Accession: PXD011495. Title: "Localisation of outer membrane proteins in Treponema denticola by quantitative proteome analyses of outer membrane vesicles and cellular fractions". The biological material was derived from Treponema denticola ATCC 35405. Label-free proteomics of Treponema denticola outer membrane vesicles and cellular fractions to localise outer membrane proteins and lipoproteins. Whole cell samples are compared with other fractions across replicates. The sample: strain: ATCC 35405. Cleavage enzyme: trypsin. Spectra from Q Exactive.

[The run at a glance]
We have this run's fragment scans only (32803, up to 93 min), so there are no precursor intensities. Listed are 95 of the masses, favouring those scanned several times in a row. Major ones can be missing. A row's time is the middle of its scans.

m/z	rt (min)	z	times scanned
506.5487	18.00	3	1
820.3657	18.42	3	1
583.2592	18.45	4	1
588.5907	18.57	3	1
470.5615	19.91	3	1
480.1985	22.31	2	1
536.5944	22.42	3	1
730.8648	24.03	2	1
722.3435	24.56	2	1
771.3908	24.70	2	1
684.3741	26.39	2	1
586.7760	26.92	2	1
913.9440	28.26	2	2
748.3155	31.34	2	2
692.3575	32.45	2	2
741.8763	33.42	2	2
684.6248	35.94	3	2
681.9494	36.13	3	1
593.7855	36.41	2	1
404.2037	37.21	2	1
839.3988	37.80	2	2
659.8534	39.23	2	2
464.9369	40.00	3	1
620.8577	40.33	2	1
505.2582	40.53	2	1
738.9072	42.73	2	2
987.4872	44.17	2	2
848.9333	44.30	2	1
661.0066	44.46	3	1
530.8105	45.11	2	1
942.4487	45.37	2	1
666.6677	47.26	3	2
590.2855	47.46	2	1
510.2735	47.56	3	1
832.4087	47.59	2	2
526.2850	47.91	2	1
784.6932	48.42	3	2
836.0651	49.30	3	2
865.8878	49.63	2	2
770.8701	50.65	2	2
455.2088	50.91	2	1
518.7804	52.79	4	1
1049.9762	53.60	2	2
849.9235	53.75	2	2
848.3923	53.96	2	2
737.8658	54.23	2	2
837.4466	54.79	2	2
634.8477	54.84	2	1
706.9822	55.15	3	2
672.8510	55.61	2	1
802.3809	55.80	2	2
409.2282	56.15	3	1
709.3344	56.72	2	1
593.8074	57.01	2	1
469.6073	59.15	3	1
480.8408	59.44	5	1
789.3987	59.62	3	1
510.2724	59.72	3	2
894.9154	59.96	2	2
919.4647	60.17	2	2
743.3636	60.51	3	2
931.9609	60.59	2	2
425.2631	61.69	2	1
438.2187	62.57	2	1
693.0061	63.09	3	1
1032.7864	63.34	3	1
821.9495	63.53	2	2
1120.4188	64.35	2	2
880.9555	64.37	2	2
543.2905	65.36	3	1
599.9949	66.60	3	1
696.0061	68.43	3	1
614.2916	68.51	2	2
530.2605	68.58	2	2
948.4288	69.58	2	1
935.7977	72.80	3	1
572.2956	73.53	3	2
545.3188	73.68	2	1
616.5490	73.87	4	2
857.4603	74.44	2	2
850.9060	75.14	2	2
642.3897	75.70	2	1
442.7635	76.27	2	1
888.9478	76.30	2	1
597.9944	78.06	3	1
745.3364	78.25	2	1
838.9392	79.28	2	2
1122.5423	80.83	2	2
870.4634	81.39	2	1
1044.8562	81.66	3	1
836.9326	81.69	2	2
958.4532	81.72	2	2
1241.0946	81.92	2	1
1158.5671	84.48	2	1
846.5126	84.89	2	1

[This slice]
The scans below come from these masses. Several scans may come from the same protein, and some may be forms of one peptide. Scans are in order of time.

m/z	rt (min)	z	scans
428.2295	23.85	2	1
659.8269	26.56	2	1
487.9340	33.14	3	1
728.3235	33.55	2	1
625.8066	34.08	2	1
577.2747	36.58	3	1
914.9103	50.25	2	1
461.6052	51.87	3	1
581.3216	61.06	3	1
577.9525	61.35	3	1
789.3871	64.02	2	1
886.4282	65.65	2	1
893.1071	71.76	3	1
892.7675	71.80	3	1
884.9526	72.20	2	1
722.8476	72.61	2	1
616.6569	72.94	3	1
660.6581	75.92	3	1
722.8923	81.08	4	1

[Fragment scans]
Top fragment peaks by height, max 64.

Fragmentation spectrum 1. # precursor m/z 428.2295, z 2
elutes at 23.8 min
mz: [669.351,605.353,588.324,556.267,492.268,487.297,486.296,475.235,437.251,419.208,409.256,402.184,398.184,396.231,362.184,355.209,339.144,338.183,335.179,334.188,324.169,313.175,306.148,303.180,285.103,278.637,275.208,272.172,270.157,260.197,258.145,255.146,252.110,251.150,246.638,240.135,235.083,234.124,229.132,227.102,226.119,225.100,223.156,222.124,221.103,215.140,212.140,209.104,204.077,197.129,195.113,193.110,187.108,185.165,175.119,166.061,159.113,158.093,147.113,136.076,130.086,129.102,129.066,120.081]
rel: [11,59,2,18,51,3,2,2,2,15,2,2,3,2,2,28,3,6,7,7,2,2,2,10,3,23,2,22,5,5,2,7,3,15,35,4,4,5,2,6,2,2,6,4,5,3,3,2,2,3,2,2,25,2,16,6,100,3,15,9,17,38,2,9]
Peak identities:
a2+ 159.113
y5-CH4SO+ 605.353
y4-CH4SO+ 492.268
y4-CH4SO++ 246.638
y3-CH4SO+ 355.209
b2+ 187.108
y4++ 278.637
y2+ 272.172
y4+ 556.267
y1+ 175.119
y3+ 419.208
y5+ 669.351
y5-CH4SO++ 303.180
y5++ 335.179
y2-NH3+ 255.146
internal-LHM(ox) 398.184
y1-NH3+ 158.093
a4+ 409.256
p-CH4SO++ 396.231
b4+ 437.251
y3-NH3+ 402.184
Best candidate: SVLHM(ox)PR
Confidence: near certain, 99%

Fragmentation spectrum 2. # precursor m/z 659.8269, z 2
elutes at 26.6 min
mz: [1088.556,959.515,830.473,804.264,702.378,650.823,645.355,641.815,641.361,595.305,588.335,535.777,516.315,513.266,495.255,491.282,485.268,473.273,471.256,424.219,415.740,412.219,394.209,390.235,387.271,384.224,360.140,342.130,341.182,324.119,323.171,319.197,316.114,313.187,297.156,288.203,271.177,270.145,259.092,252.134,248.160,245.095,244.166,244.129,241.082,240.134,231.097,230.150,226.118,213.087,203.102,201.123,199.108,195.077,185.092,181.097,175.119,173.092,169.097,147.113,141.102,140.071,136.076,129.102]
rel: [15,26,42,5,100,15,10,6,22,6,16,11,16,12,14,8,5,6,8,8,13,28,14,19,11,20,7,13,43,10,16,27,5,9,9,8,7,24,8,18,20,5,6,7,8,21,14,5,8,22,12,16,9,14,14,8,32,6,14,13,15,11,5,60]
Peak identities:
y6+ 702.378
y7+ 830.473
y1+ 175.119
y8+ 959.515
b2-H2O+ 213.087
y4+ 516.315
p-H2O++ 650.823
y9+ 1088.556
b2+ 231.097
b3-H2O+ 342.130
y7++ 415.740
a2+ 203.102
y3+ 387.271
y9-H2O++ 535.777
y5+ 645.355
y8-H2O++ 471.256
y2+ 288.203
b3+ 360.140
y2-NH3+ 271.177
y10++ 595.305
internal-GEE 316.114
Best candidate: ETEEKGEEVLR
Confidence: near certain, 99%

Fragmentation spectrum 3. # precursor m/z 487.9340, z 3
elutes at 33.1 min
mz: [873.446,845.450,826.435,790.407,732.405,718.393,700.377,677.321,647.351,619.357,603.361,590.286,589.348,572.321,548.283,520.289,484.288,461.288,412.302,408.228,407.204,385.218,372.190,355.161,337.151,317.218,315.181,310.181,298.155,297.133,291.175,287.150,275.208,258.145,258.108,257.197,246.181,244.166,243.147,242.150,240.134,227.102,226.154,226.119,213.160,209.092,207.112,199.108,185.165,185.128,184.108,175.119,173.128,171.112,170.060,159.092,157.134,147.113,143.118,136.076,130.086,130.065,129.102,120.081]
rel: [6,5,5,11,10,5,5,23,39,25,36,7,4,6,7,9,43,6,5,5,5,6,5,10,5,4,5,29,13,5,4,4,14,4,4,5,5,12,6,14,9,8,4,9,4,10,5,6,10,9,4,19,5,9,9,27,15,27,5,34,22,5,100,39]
Peak identities:
y1-H2O+ 129.102
b4+ 484.288
b5+ 647.351
immonium Y 136.076
y1+ 147.113
immonium W 159.092
a5+ 619.357
y1-NH3+ 130.086
y2+ 275.208
a2+ 185.165
internal-PEQ 355.161
internal-IRDY 548.283
y4-NH3+ 572.321
b7+ 873.446
y3+ 461.288
internal-IRD 385.218
a7+ 845.450
y2-H2O+ 257.197
y5-H2O+ 700.377
internal-PEQ-H2O 337.151
y6++ 408.228
y5+ 718.393
y4+ 589.348
b2+ 213.160
Best candidate: VIRDYPEQWKK
Confidence: near certain, 99%

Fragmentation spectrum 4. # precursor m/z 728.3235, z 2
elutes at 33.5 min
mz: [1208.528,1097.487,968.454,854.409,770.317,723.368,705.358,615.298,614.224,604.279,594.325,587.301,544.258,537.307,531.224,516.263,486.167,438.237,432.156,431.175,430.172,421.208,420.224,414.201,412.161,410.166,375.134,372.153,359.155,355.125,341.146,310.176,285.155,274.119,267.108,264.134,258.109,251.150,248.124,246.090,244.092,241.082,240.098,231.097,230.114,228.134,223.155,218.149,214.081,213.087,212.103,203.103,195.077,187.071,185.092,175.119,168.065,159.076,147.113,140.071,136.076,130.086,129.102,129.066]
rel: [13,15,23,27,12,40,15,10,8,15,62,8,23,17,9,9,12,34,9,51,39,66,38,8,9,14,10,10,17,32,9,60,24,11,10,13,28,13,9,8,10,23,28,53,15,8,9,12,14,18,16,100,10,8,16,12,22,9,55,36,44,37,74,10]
Peak identities:
a2+ 203.103
y1-H2O+ 129.102
y3-NH3+ 421.208
y5+ 594.325
y2+ 310.176
y1+ 147.113
b2+ 231.097
immonium Y 136.076
y6+ 723.368
y3-H2O+ 420.224
y1-NH3+ 130.086
y3+ 438.237
internal-EQ 258.109
internal-EQ-H2O 240.098
y7+ 854.409
internal-GVQ 285.155
y8+ 968.454
b2-H2O+ 213.087
b3+ 359.155
y4+ 537.307
y6-H2O+ 705.358
y10-H2O++ 604.279
y9+ 1097.487
internal-EQ-CO 230.114
y10-NH3+ 1208.528
internal-ENM 375.134
internal-EN 244.092
internal-QEN 372.153
internal-EG-CO 159.076
b3-H2O+ 341.146
internal-NMEG 432.156
internal-NM 246.090
internal-EGVQ 414.201
internal-EG 187.071
internal-VQ 228.134
Best candidate: TEQENMEGVQYK
Confidence: near certain, 99%

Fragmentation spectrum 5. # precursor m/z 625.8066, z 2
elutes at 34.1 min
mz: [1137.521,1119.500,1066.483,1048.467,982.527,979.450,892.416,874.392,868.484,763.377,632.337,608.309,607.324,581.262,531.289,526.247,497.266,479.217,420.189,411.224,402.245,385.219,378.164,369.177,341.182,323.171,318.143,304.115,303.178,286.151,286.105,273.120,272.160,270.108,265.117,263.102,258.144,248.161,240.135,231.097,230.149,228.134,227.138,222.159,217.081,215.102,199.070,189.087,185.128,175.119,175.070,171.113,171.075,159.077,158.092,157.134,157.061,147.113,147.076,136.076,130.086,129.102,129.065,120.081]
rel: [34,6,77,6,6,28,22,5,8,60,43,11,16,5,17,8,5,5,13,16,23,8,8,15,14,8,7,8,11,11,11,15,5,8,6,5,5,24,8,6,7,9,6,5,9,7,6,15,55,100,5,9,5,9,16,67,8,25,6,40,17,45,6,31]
Peak identities:
y1+ 175.119
y9+ 1066.483
a2+ 157.134
y6+ 763.377
b2+ 185.128
y5+ 632.337
y10+ 1137.521
y8+ 979.450
y3+ 402.245
y7+ 892.416
y4+ 531.289
y1-NH3+ 158.092
internal-SE-CO 189.087
b4-H2O+ 341.182
y2+ 303.178
y2-NH3+ 286.151
internal-SSE-H2O 286.105
internal-AS 159.077
internal-VQ 228.134
internal-SE 217.081
y3-NH3+ 385.219
internal-SSE 304.115
internal-SS-H2O 157.061
internal-TE 231.097
y9-H2O+ 1048.467
internal-SS-CO 147.076
y10-H2O+ 1119.500
internal-SE-H2O 199.070
b3+ 272.160
internal-SS 175.070
Best candidate: IASSEMTEVQR
Confidence: near certain, 99%

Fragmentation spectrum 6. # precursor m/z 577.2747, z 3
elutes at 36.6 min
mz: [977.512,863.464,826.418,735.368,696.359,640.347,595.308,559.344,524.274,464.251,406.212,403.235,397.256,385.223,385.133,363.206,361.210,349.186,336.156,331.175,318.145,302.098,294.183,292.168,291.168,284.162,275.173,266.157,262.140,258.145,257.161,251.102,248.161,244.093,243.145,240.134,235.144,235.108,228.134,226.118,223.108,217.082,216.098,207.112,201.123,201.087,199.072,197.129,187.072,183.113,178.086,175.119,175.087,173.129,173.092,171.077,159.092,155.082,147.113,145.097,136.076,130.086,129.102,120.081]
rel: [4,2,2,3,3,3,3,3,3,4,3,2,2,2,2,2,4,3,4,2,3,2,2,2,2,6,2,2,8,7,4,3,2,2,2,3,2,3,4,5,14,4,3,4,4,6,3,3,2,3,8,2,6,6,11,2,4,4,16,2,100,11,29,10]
Peak identities: no assignments
Best candidate: no confident match

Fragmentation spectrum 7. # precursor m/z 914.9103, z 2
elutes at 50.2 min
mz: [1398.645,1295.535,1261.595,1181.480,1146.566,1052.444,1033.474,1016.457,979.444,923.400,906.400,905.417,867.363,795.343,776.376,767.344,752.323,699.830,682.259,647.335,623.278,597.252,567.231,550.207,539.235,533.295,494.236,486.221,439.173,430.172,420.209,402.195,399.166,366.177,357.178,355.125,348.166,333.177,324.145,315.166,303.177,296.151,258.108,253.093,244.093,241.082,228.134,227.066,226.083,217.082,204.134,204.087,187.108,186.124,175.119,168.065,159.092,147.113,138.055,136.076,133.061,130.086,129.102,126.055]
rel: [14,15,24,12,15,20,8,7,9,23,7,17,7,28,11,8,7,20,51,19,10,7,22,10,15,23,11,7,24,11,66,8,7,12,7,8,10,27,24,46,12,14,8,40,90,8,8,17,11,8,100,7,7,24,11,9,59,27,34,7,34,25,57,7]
Peak identities:
y2+ 204.134
b2+ 244.093
y4+ 420.209
immonium W 159.092
y1-H2O+ 129.102
b5+ 682.259
y3-H2O+ 315.166
internal-HD 253.093
b6+ 795.343
y1+ 147.113
y3+ 333.177
y1-NH3+ 130.086
y2-H2O+ 186.124
internal-WH 324.145
y11+ 1261.595
internal-WHD 439.173
b7+ 923.400
y5+ 533.295
b4+ 567.231
y12++ 699.830
b8+ 1052.444
y6+ 647.335
b2-NH3+ 227.066
y8+ 905.417
b10+ 1295.535
y10+ 1146.566
a4+ 539.235
y12+ 1398.645
internal-WH-CO 296.151
b9+ 1181.480
internal-HDL 366.177
b2-H2O+ 226.083
y7+ 776.376
b3+ 430.172
internal-HDLQ 494.236
b4-NH3+ 550.207
internal-QE 258.108
y4-H2O+ 402.195
internal-NL 228.134
internal-SE 217.082
a6+ 767.344
y9+ 1033.474
internal-DLQE 486.221
y9-NH3+ 1016.457
internal-DLQ 357.178
y2-NH3+ 187.108
Best candidate: DQWHDLQEENLSEGK at M+1
Confidence: near certain, 99%

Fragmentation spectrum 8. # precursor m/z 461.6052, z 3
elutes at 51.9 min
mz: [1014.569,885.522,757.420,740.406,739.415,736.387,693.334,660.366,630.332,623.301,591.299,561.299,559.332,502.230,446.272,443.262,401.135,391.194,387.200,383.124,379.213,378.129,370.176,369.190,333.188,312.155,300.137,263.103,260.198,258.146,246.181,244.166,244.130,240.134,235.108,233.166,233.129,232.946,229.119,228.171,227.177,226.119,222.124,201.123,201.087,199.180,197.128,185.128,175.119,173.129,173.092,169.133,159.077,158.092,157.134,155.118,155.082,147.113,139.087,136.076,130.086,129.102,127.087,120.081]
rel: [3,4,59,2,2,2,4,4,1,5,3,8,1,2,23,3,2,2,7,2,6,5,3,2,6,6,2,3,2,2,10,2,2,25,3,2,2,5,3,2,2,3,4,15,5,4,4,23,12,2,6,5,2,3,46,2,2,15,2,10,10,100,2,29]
Peak identities:
y7+ 757.420
a2+ 157.134
y4+ 446.272
b2+ 185.128
y1+ 175.119
y5+ 561.299
y3+ 333.188
internal-PVD 312.155
y7++ 379.213
y8+ 885.522
y6+ 660.366
y8++ 443.262
y1-NH3+ 158.092
y7-H2O+ 739.415
Best candidate: ALLAEKPVDLGTR
Confidence: near certain, 99%

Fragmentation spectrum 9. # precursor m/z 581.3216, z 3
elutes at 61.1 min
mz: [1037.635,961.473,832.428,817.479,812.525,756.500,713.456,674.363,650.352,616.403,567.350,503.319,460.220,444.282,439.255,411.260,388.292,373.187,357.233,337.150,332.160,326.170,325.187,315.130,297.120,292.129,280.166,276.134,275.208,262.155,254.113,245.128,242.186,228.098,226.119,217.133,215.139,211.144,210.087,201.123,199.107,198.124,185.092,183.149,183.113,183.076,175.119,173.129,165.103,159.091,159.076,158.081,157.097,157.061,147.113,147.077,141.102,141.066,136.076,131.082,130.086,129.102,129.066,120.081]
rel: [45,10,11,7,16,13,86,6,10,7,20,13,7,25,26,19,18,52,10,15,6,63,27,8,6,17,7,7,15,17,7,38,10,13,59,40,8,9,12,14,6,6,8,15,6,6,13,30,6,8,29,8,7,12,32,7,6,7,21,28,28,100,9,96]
Peak identities:
y1-H2O+ 129.102
immonium F 120.081
y6+ 713.456
internal-PLD 326.170
internal-PFQ 373.187
y9+ 1037.635
y1+ 147.113
b2+ 159.076
a2+ 131.082
y1-NH3+ 130.086
internal-PQV 325.187
internal-PLDL 439.255
internal-PLDLK 567.350
y3+ 388.292
y7+ 812.525
y2+ 275.208
y4+ 503.319
b3-H2O+ 228.098
internal-PQVPLD 650.352
y6++ 357.233
b4-H2O+ 315.130
y5+ 616.403
internal-SPFQ 460.220
b2-H2O+ 141.066
internal-SPF 332.160
Best candidate: ASSSPFQPQVPLDLKK
Confidence: near certain, 99%

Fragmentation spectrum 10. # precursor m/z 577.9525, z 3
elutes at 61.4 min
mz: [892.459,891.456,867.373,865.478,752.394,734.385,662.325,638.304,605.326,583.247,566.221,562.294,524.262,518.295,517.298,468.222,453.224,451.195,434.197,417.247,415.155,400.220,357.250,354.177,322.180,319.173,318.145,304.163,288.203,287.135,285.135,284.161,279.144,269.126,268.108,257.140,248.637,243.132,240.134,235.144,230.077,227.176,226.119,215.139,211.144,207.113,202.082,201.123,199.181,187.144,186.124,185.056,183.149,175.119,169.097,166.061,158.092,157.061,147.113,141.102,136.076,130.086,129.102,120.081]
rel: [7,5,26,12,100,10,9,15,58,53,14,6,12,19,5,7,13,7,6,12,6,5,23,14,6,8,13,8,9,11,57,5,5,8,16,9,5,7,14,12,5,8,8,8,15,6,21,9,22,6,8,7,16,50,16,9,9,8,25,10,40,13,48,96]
Peak identities:
y6+ 752.394
immonium F 120.081
y5+ 605.326
b2+ 285.135
internal-PAANND 583.247
y1+ 175.119
b8+ 867.373
internal-ND-CO 202.082
y4+ 518.295
internal-PA 169.097
b6+ 638.304
internal-PAA 240.134
internal-PAAN 354.177
b4+ 453.224
b5+ 524.262
y3+ 417.247
y7+ 865.478
y2-NH3+ 287.135
internal-PA-CO 141.102
y6-H2O+ 734.385
y1-NH3+ 158.092
a2+ 257.140
y2+ 304.163
internal-TI 215.139
internal-IE 243.132
internal-PAANN 468.222
internal-ANND 415.155
internal-TI-CO 187.144
internal-ND 230.077
y3-NH3+ 400.220
Best candidate: FHPAANNDIFSTIER
Confidence: near certain, 99%

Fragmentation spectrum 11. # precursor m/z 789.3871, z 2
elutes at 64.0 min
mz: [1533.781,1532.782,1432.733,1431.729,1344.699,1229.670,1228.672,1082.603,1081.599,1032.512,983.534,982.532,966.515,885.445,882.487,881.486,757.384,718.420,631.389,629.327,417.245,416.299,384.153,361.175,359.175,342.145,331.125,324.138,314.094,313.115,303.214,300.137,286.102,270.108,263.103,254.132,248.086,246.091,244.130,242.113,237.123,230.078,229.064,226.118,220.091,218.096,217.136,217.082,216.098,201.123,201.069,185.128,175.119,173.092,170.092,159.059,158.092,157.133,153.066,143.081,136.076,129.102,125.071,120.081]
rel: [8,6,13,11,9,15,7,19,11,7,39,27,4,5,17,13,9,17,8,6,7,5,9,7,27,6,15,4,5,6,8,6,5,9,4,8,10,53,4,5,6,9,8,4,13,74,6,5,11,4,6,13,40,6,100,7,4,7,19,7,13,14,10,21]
Peak identities: no assignments
Best candidate: not identified
A peptide near this m/z would explain some peaks: NMIAATNDTSDFVTYSSQLKR (3+), giving y1+ 175.119, b2+ 246.091, y2+ 303.214, b3+ 359.175, y3+ 416.299, y5+ 631.389, y6+ 718.420, y7+ 881.486, y8+ 982.532, y9+ 1081.599, y10+ 1228.672

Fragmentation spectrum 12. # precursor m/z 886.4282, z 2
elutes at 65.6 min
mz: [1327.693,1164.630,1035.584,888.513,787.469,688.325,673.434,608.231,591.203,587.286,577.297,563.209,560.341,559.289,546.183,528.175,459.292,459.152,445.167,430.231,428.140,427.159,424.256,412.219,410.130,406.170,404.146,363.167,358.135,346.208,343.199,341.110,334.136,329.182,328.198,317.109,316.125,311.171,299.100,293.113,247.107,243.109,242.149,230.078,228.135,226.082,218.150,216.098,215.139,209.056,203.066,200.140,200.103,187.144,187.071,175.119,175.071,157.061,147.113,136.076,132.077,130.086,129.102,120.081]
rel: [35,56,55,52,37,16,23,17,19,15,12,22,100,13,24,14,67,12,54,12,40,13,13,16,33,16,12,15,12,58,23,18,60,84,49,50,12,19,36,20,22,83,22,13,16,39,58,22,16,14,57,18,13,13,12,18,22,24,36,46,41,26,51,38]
Peak identities:
y5+ 560.341
y3-NH3+ 329.182
internal-NQ 243.109
y4+ 459.292
y3+ 346.208
y2+ 218.150
b2+ 203.066
y10+ 1164.630
y9+ 1035.584
b4+ 445.167
y8+ 888.513
y1-H2O+ 129.102
b3+ 317.109
y3-H2O+ 328.198
immonium Y 136.076
b4-NH3+ 428.140
immonium F 120.081
y7+ 787.469
b3-H2O+ 299.100
y1+ 147.113
y11+ 1327.693
y1-NH3+ 130.086
internal-TLQ 343.199
internal-TN 216.098
internal-LQ 242.149
a2+ 175.071
internal-YE 293.113
b5-NH3+ 591.203
y2-H2O+ 200.140
b5+ 608.231
internal-NQY 406.170
internal-NI 228.135
internal-IT 215.139
internal-FTN 363.167
internal-DN 230.078
internal-IT-CO 187.144
internal-QA 200.103
b4-H2O+ 427.159
internal-DNQ 358.135
internal-TNIT 430.231
Best candidate: SDNQYEFTNITLQAK
Confidence: near certain, 99%

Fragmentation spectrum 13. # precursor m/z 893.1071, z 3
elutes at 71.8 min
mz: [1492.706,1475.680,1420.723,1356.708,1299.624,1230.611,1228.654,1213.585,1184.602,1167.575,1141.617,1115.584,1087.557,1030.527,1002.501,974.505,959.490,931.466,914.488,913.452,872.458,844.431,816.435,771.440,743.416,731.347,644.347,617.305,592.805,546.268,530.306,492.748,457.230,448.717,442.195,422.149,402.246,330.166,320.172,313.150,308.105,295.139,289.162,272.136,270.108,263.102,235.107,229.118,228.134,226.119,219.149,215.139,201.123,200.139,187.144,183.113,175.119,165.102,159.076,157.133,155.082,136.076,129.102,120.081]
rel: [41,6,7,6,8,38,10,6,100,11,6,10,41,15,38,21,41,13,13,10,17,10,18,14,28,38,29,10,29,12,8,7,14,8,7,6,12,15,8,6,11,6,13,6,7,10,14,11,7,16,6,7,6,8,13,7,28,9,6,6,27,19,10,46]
Peak identities:
y11+ 1184.602
immonium F 120.081
y8+ 959.490
b13+ 1492.706
y10+ 1087.557
b6+ 731.347
b9+ 1002.501
b11+ 1230.611
y11++ 592.805
y5+ 644.347
y6+ 743.416
y1+ 175.119
internal-PG 155.082
a9+ 974.505
immonium Y 136.076
a7+ 816.435
y7+ 872.458
internal-PGA 226.119
y9+ 1030.527
internal-DF-CO 235.107
b8-H2O++ 457.230
y2+ 289.162
b8+ 931.466
b4+ 546.268
y3+ 402.246
internal-ID 229.118
y11-NH3+ 1167.575
b7+ 844.431
b5+ 617.305
internal-DF 263.102
b8-H2O+ 913.452
b10+ 1115.584
internal-NI-CO 200.139
b2+ 320.172
y4+ 530.306
y12+ 1299.624
internal-DPG 270.108
internal-NI 228.134
internal-IS-H2O 183.113
internal-PGASE 442.195
b9-H2O++ 492.748
internal-SA 159.076
internal-IS 201.123
y2-NH3+ 272.136
b11-NH3+ 1213.585
internal-PGAS 313.150
b13-NH3+ 1475.680
Best candidate: RYPEANISAIDFDPGASEVNQLNR at M+1
Confidence: near certain, 99%

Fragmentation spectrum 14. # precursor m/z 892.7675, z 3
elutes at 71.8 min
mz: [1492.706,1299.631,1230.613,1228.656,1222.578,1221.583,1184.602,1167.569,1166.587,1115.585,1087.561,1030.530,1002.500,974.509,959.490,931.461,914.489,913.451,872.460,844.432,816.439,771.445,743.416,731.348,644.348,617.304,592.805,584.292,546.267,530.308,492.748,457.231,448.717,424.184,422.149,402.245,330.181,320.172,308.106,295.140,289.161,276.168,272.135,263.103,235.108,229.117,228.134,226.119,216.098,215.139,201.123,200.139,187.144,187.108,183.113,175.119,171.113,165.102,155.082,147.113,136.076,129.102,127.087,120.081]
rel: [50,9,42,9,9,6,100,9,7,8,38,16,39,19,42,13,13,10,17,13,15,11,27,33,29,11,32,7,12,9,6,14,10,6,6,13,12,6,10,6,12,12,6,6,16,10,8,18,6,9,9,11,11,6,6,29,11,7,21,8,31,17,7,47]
Peak identities:
y11+ 1184.602
b13+ 1492.706
immonium F 120.081
b11+ 1230.613
y8+ 959.490
b9+ 1002.500
b6+ 731.348
y11++ 592.805
immonium Y 136.076
y1+ 175.119
y5+ 644.348
y6+ 743.416
internal-PG 155.082
a9+ 974.509
internal-PGA 226.119
y7+ 872.460
internal-DF-CO 235.108
y9+ 1030.530
a7+ 816.439
b8-H2O++ 457.231
b8+ 931.461
b7+ 844.432
y3+ 402.245
y2+ 289.161
b4+ 546.267
internal-NI-CO 200.139
b5+ 617.304
b8-H2O+ 913.451
internal-ID 229.117
y4+ 530.308
y11-NH3+ 1167.569
internal-IS 201.123
y12+ 1299.631
b10+ 1115.585
internal-NI 228.134
internal-PG-CO 127.087
y11-NH3++ 584.292
y11-H2O+ 1166.587
internal-IS-H2O 183.113
internal-DF 263.103
b2+ 320.172
b9-H2O++ 492.748
internal-GAS 216.098
y2-NH3+ 272.135
Best candidate: RYPEANISAIDFDPGASEVNQLNR
Confidence: very likely, 90%

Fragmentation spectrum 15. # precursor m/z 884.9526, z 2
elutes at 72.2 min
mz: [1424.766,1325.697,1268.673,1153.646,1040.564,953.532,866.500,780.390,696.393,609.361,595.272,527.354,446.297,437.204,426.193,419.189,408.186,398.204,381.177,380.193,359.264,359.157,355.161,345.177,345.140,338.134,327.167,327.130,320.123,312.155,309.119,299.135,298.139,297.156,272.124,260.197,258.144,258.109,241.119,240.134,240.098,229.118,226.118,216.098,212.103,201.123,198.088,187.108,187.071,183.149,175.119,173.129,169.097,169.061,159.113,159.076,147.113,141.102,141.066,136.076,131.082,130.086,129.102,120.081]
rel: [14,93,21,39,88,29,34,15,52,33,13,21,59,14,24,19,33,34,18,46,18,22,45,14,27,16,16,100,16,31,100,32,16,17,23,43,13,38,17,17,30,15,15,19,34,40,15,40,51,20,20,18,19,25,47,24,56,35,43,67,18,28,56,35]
Peak identities:
b4-H2O+ 327.130
y13+ 1325.697
y10+ 1040.564
immonium Y 136.076
y4+ 446.297
y1+ 147.113
y1-H2O+ 129.102
y6+ 696.393
b2+ 187.071
internal-SV-CO 159.113
y2+ 260.197
internal-IS 201.123
internal-SV 187.108
y11+ 1153.646
b3+ 258.109
y8+ 866.500
y5+ 609.361
b3-H2O+ 240.098
y9+ 953.532
y1-NH3+ 130.086
b4+ 345.140
b2-H2O+ 169.061
a2+ 159.076
internal-VGD 272.124
internal-SVGD 359.157
y12+ 1268.673
internal-GAS 216.098
internal-SV-H2O 169.097
internal-IS-CO 173.129
y3+ 359.264
internal-ASV-H2O 240.134
internal-SYS 338.134
internal-SYS-H2O 320.123
internal-GAS-H2O 198.088
internal-DI 229.118
internal-SYSV 437.204
y14+ 1424.766
internal-ISSG 345.177
internal-ASV 258.144
Best candidate: EGASVGDISSGLSYSVIK
Confidence: near certain, 99%

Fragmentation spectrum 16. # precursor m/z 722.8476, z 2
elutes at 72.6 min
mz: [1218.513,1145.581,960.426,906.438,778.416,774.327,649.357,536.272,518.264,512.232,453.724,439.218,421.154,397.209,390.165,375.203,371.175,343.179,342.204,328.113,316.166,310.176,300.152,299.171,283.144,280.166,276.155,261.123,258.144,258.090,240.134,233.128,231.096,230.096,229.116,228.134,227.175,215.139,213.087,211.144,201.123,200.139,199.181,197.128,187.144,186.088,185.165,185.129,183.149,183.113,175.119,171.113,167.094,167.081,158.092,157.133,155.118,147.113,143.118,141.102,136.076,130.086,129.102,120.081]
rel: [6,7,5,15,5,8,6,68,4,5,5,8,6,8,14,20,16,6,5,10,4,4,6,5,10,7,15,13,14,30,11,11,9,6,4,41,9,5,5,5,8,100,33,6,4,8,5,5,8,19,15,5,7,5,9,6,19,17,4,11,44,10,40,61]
Peak identities:
a2+ 200.139
y4+ 536.272
immonium F 120.081
immonium Y 136.076
b2+ 228.134
y1-H2O+ 129.102
internal-PC(cam) 258.090
b3+ 375.203
y1+ 147.113
internal-PC(cam)I 371.175
y7+ 906.438
y2+ 276.155
internal-PYE 390.165
y2-H2O+ 258.144
internal-YP 261.123
internal-YP-CO 233.128
y1-NH3+ 130.086
internal-IP-CO 183.149
y3+ 439.218
internal-YPC(cam) 421.154
y5+ 649.357
internal-PC(cam)-CO 230.096
internal-IP 211.144
y7++ 453.724
y4-H2O+ 518.264
Best candidate: NIFYPC(cam)IPYEK at M+1
Confidence: very likely, 90%

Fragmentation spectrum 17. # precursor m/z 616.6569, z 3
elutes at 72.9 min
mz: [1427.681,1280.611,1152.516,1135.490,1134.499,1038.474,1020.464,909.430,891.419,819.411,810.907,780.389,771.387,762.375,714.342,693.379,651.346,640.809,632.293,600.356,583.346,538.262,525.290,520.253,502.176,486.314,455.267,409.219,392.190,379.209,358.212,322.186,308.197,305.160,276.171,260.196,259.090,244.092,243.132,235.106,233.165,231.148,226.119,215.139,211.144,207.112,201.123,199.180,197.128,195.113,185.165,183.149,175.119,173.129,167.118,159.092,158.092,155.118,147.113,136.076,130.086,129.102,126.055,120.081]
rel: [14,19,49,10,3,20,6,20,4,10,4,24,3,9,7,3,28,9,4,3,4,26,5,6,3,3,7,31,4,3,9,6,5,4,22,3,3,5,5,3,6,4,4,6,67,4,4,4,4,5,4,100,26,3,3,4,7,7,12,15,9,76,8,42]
Peak identities:
a2+ 183.149
b2+ 211.144
y9+ 1152.516
immonium F 120.081
y3+ 409.219
y5+ 651.346
y1+ 175.119
y4+ 538.262
y6+ 780.389
internal-FK 276.171
y8+ 1038.474
y7+ 909.430
y10+ 1280.611
y11+ 1427.681
y9-NH3+ 1135.490
y13++ 819.411
internal-PLF 358.212
y6-H2O+ 762.375
y10++ 640.809
y11++ 714.342
y1-NH3+ 158.092
internal-PPLF 455.267
y2+ 322.186
y4-H2O+ 520.253
y8-H2O+ 1020.464
internal-EL-CO 215.139
b3+ 308.197
internal-PP 195.113
internal-NE 244.092
internal-EL 243.132
internal-SF-CO 207.112
y2-NH3+ 305.160
y7-H2O+ 891.419
y10-NH3++ 632.293
y3-NH3+ 392.190
internal-SF 235.106
internal-NEEE 502.176
y9-H2O+ 1134.499
internal-PP-CO 167.118
internal-EE 259.090
Best candidate: LPPLFKNEEELESFR
Confidence: near certain, 99%

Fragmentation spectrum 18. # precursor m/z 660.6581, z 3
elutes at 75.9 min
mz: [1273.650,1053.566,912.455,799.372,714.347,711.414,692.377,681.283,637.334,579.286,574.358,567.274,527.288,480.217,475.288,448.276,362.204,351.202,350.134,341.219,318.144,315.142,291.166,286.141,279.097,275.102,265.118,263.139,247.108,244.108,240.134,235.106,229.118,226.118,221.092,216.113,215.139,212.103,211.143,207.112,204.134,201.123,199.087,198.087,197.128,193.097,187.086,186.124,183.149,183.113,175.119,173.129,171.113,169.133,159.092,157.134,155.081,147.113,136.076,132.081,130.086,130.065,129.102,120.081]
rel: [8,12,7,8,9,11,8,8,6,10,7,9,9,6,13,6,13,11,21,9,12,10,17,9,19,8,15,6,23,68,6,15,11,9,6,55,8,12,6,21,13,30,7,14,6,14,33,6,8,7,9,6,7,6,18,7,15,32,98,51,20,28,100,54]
Peak identities:
y1-H2O+ 129.102
immonium Y 136.076
immonium F 120.081
y1+ 147.113
y1-NH3+ 130.086
internal-PGY 318.144
y3+ 351.202
y6+ 714.347
y5+ 567.274
internal-PGYFTD 681.283
b6+ 692.377
b4-NH3++ 183.113
b2-NH3+ 211.143
Best candidate: VKPGYFTDPNFFTDGFK
Confidence: likely, 80%

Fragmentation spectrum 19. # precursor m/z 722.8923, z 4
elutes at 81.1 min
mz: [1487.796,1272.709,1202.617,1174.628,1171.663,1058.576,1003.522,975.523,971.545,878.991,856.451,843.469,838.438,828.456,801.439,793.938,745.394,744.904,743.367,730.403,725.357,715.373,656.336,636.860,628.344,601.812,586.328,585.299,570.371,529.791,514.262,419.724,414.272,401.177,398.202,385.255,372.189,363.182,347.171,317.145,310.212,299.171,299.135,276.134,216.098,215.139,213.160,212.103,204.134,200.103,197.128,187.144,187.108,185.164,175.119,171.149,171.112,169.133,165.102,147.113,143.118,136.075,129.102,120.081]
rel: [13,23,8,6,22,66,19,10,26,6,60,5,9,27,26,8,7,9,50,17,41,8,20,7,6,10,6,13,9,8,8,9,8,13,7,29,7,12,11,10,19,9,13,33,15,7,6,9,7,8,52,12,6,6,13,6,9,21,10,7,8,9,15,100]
Peak identities:
immonium F 120.081
y10+ 1058.576
b8+ 856.451
internal-TI-H2O 197.128
b7+ 743.367
b7-H2O+ 725.357
internal-FQ 276.134
y3+ 385.255
a8+ 828.456
y9+ 971.545
y7+ 801.439
y12+ 1272.709
y11+ 1171.663
b6+ 656.336
b9+ 1003.522
y6+ 730.403
internal-SQ 216.098
internal-SQT-H2O 299.135
b3+ 401.177
y1+ 175.119
b5+ 585.299
b14+ 1487.796
b7-H2O++ 363.182
internal-TI-CO 187.144
internal-FQA 347.171
a9+ 975.523
internal-SQT 317.145
b11++ 601.812
y5+ 570.371
internal-QAV 299.171
b8-H2O++ 419.724
internal-AV 171.112
b8-H2O+ 838.438
y10++ 529.791
internal-AV-CO 143.118
b4+ 514.262
y15++ 793.938
a7+ 715.373
b11+ 1202.617
internal-QA 200.103
internal-TI 215.139
b7++ 372.189
y12++ 636.860
y17++ 878.991
a11+ 1174.628
internal-VS 187.108
y12-NH3++ 628.344
y16++ 843.469
Best candidate: REDIAASIFQAVVSQTISGLAC(cam)GKPIR at M+1
Confidence: near certain, 99%

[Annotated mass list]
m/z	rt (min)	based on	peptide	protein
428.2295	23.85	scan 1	SVLHM(ox)PR	Amino acid permease family protein (Q73M42)
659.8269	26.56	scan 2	ETEEKGEEVLR	CoA-substrate-specific enzyme activase domain protein (Q73M16)
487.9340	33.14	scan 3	VIRDYPEQWKK	Amino acid permease family protein (Q73M42)
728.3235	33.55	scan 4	TEQENMEGVQYK	Uncharacterized protein (Q73QE2)
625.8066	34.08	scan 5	IASSEMTEVQR	CoA-substrate-specific enzyme activase domain protein (Q73M16)
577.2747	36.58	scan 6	unknown	-
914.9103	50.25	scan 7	DQWHDLQEENLSEGK at M+1	CoA-substrate-specific enzyme activase domain protein (Q73M16)
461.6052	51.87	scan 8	ALLAEKPVDLGTR	CoA-substrate-specific enzyme activase domain protein (Q73M16)
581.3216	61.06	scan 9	ASSSPFQPQVPLDLKK	CoA-substrate-specific enzyme activase domain protein (Q73M16)
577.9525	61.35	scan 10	FHPAANNDIFSTIER	CoA-substrate-specific enzyme activase domain protein (Q73M16)
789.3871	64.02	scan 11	unknown	-
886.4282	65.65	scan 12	SDNQYEFTNITLQAK	Uncharacterized protein (Q73QE2)
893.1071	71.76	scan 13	RYPEANISAIDFDPGASEVNQLNR at M+1	CoA-substrate-specific enzyme activase domain protein (Q73M16)
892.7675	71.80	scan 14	RYPEANISAIDFDPGASEVNQLNR	CoA-substrate-specific enzyme activase domain protein (Q73M16)
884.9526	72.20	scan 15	EGASVGDISSGLSYSVIK	CoA-substrate-specific enzyme activase domain protein (Q73M16)
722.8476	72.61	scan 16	NIFYPC(cam)IPYEK at M+1	CoA-substrate-specific enzyme activase domain protein (Q73M16)
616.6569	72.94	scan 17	LPPLFKNEEELESFR	CoA-substrate-specific enzyme activase domain protein (Q73M16)
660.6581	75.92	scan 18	VKPGYFTDPNFFTDGFK (uncertain)	Amino acid permease family protein (Q73M42), if the peptide is right
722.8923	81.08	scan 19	REDIAASIFQAVVSQTISGLAC(cam)GKPIR at M+1	CoA-substrate-specific enzyme activase domain protein (Q73M16)

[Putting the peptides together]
- Scans 1 and 3: 2 peptides of Amino acid permease family protein (TDE_1668, Q73M42). These scans cover residues 365-382 of its 458 residues. Scan 18 may belong here too.
- Scans 2, 5, 7, 8, 9, 10, 13, 14, 15, 16, 17 and 19: 11 peptides of CoA-substrate-specific enzyme activase domain protein (TDE_1695, Q73M16). These scans cover residues 190-216, 274-289, 330-355, 526-538, 553-570, 633-647, 828-838, 924-934, 1314-1328 and 1459-1482 of its 1500 residues.
- Scans 4 and 12: 2 peptides of Uncharacterized protein (TDE_0501, Q73QE2). These scans cover residues 271-285 and 341-352 of its 375 residues.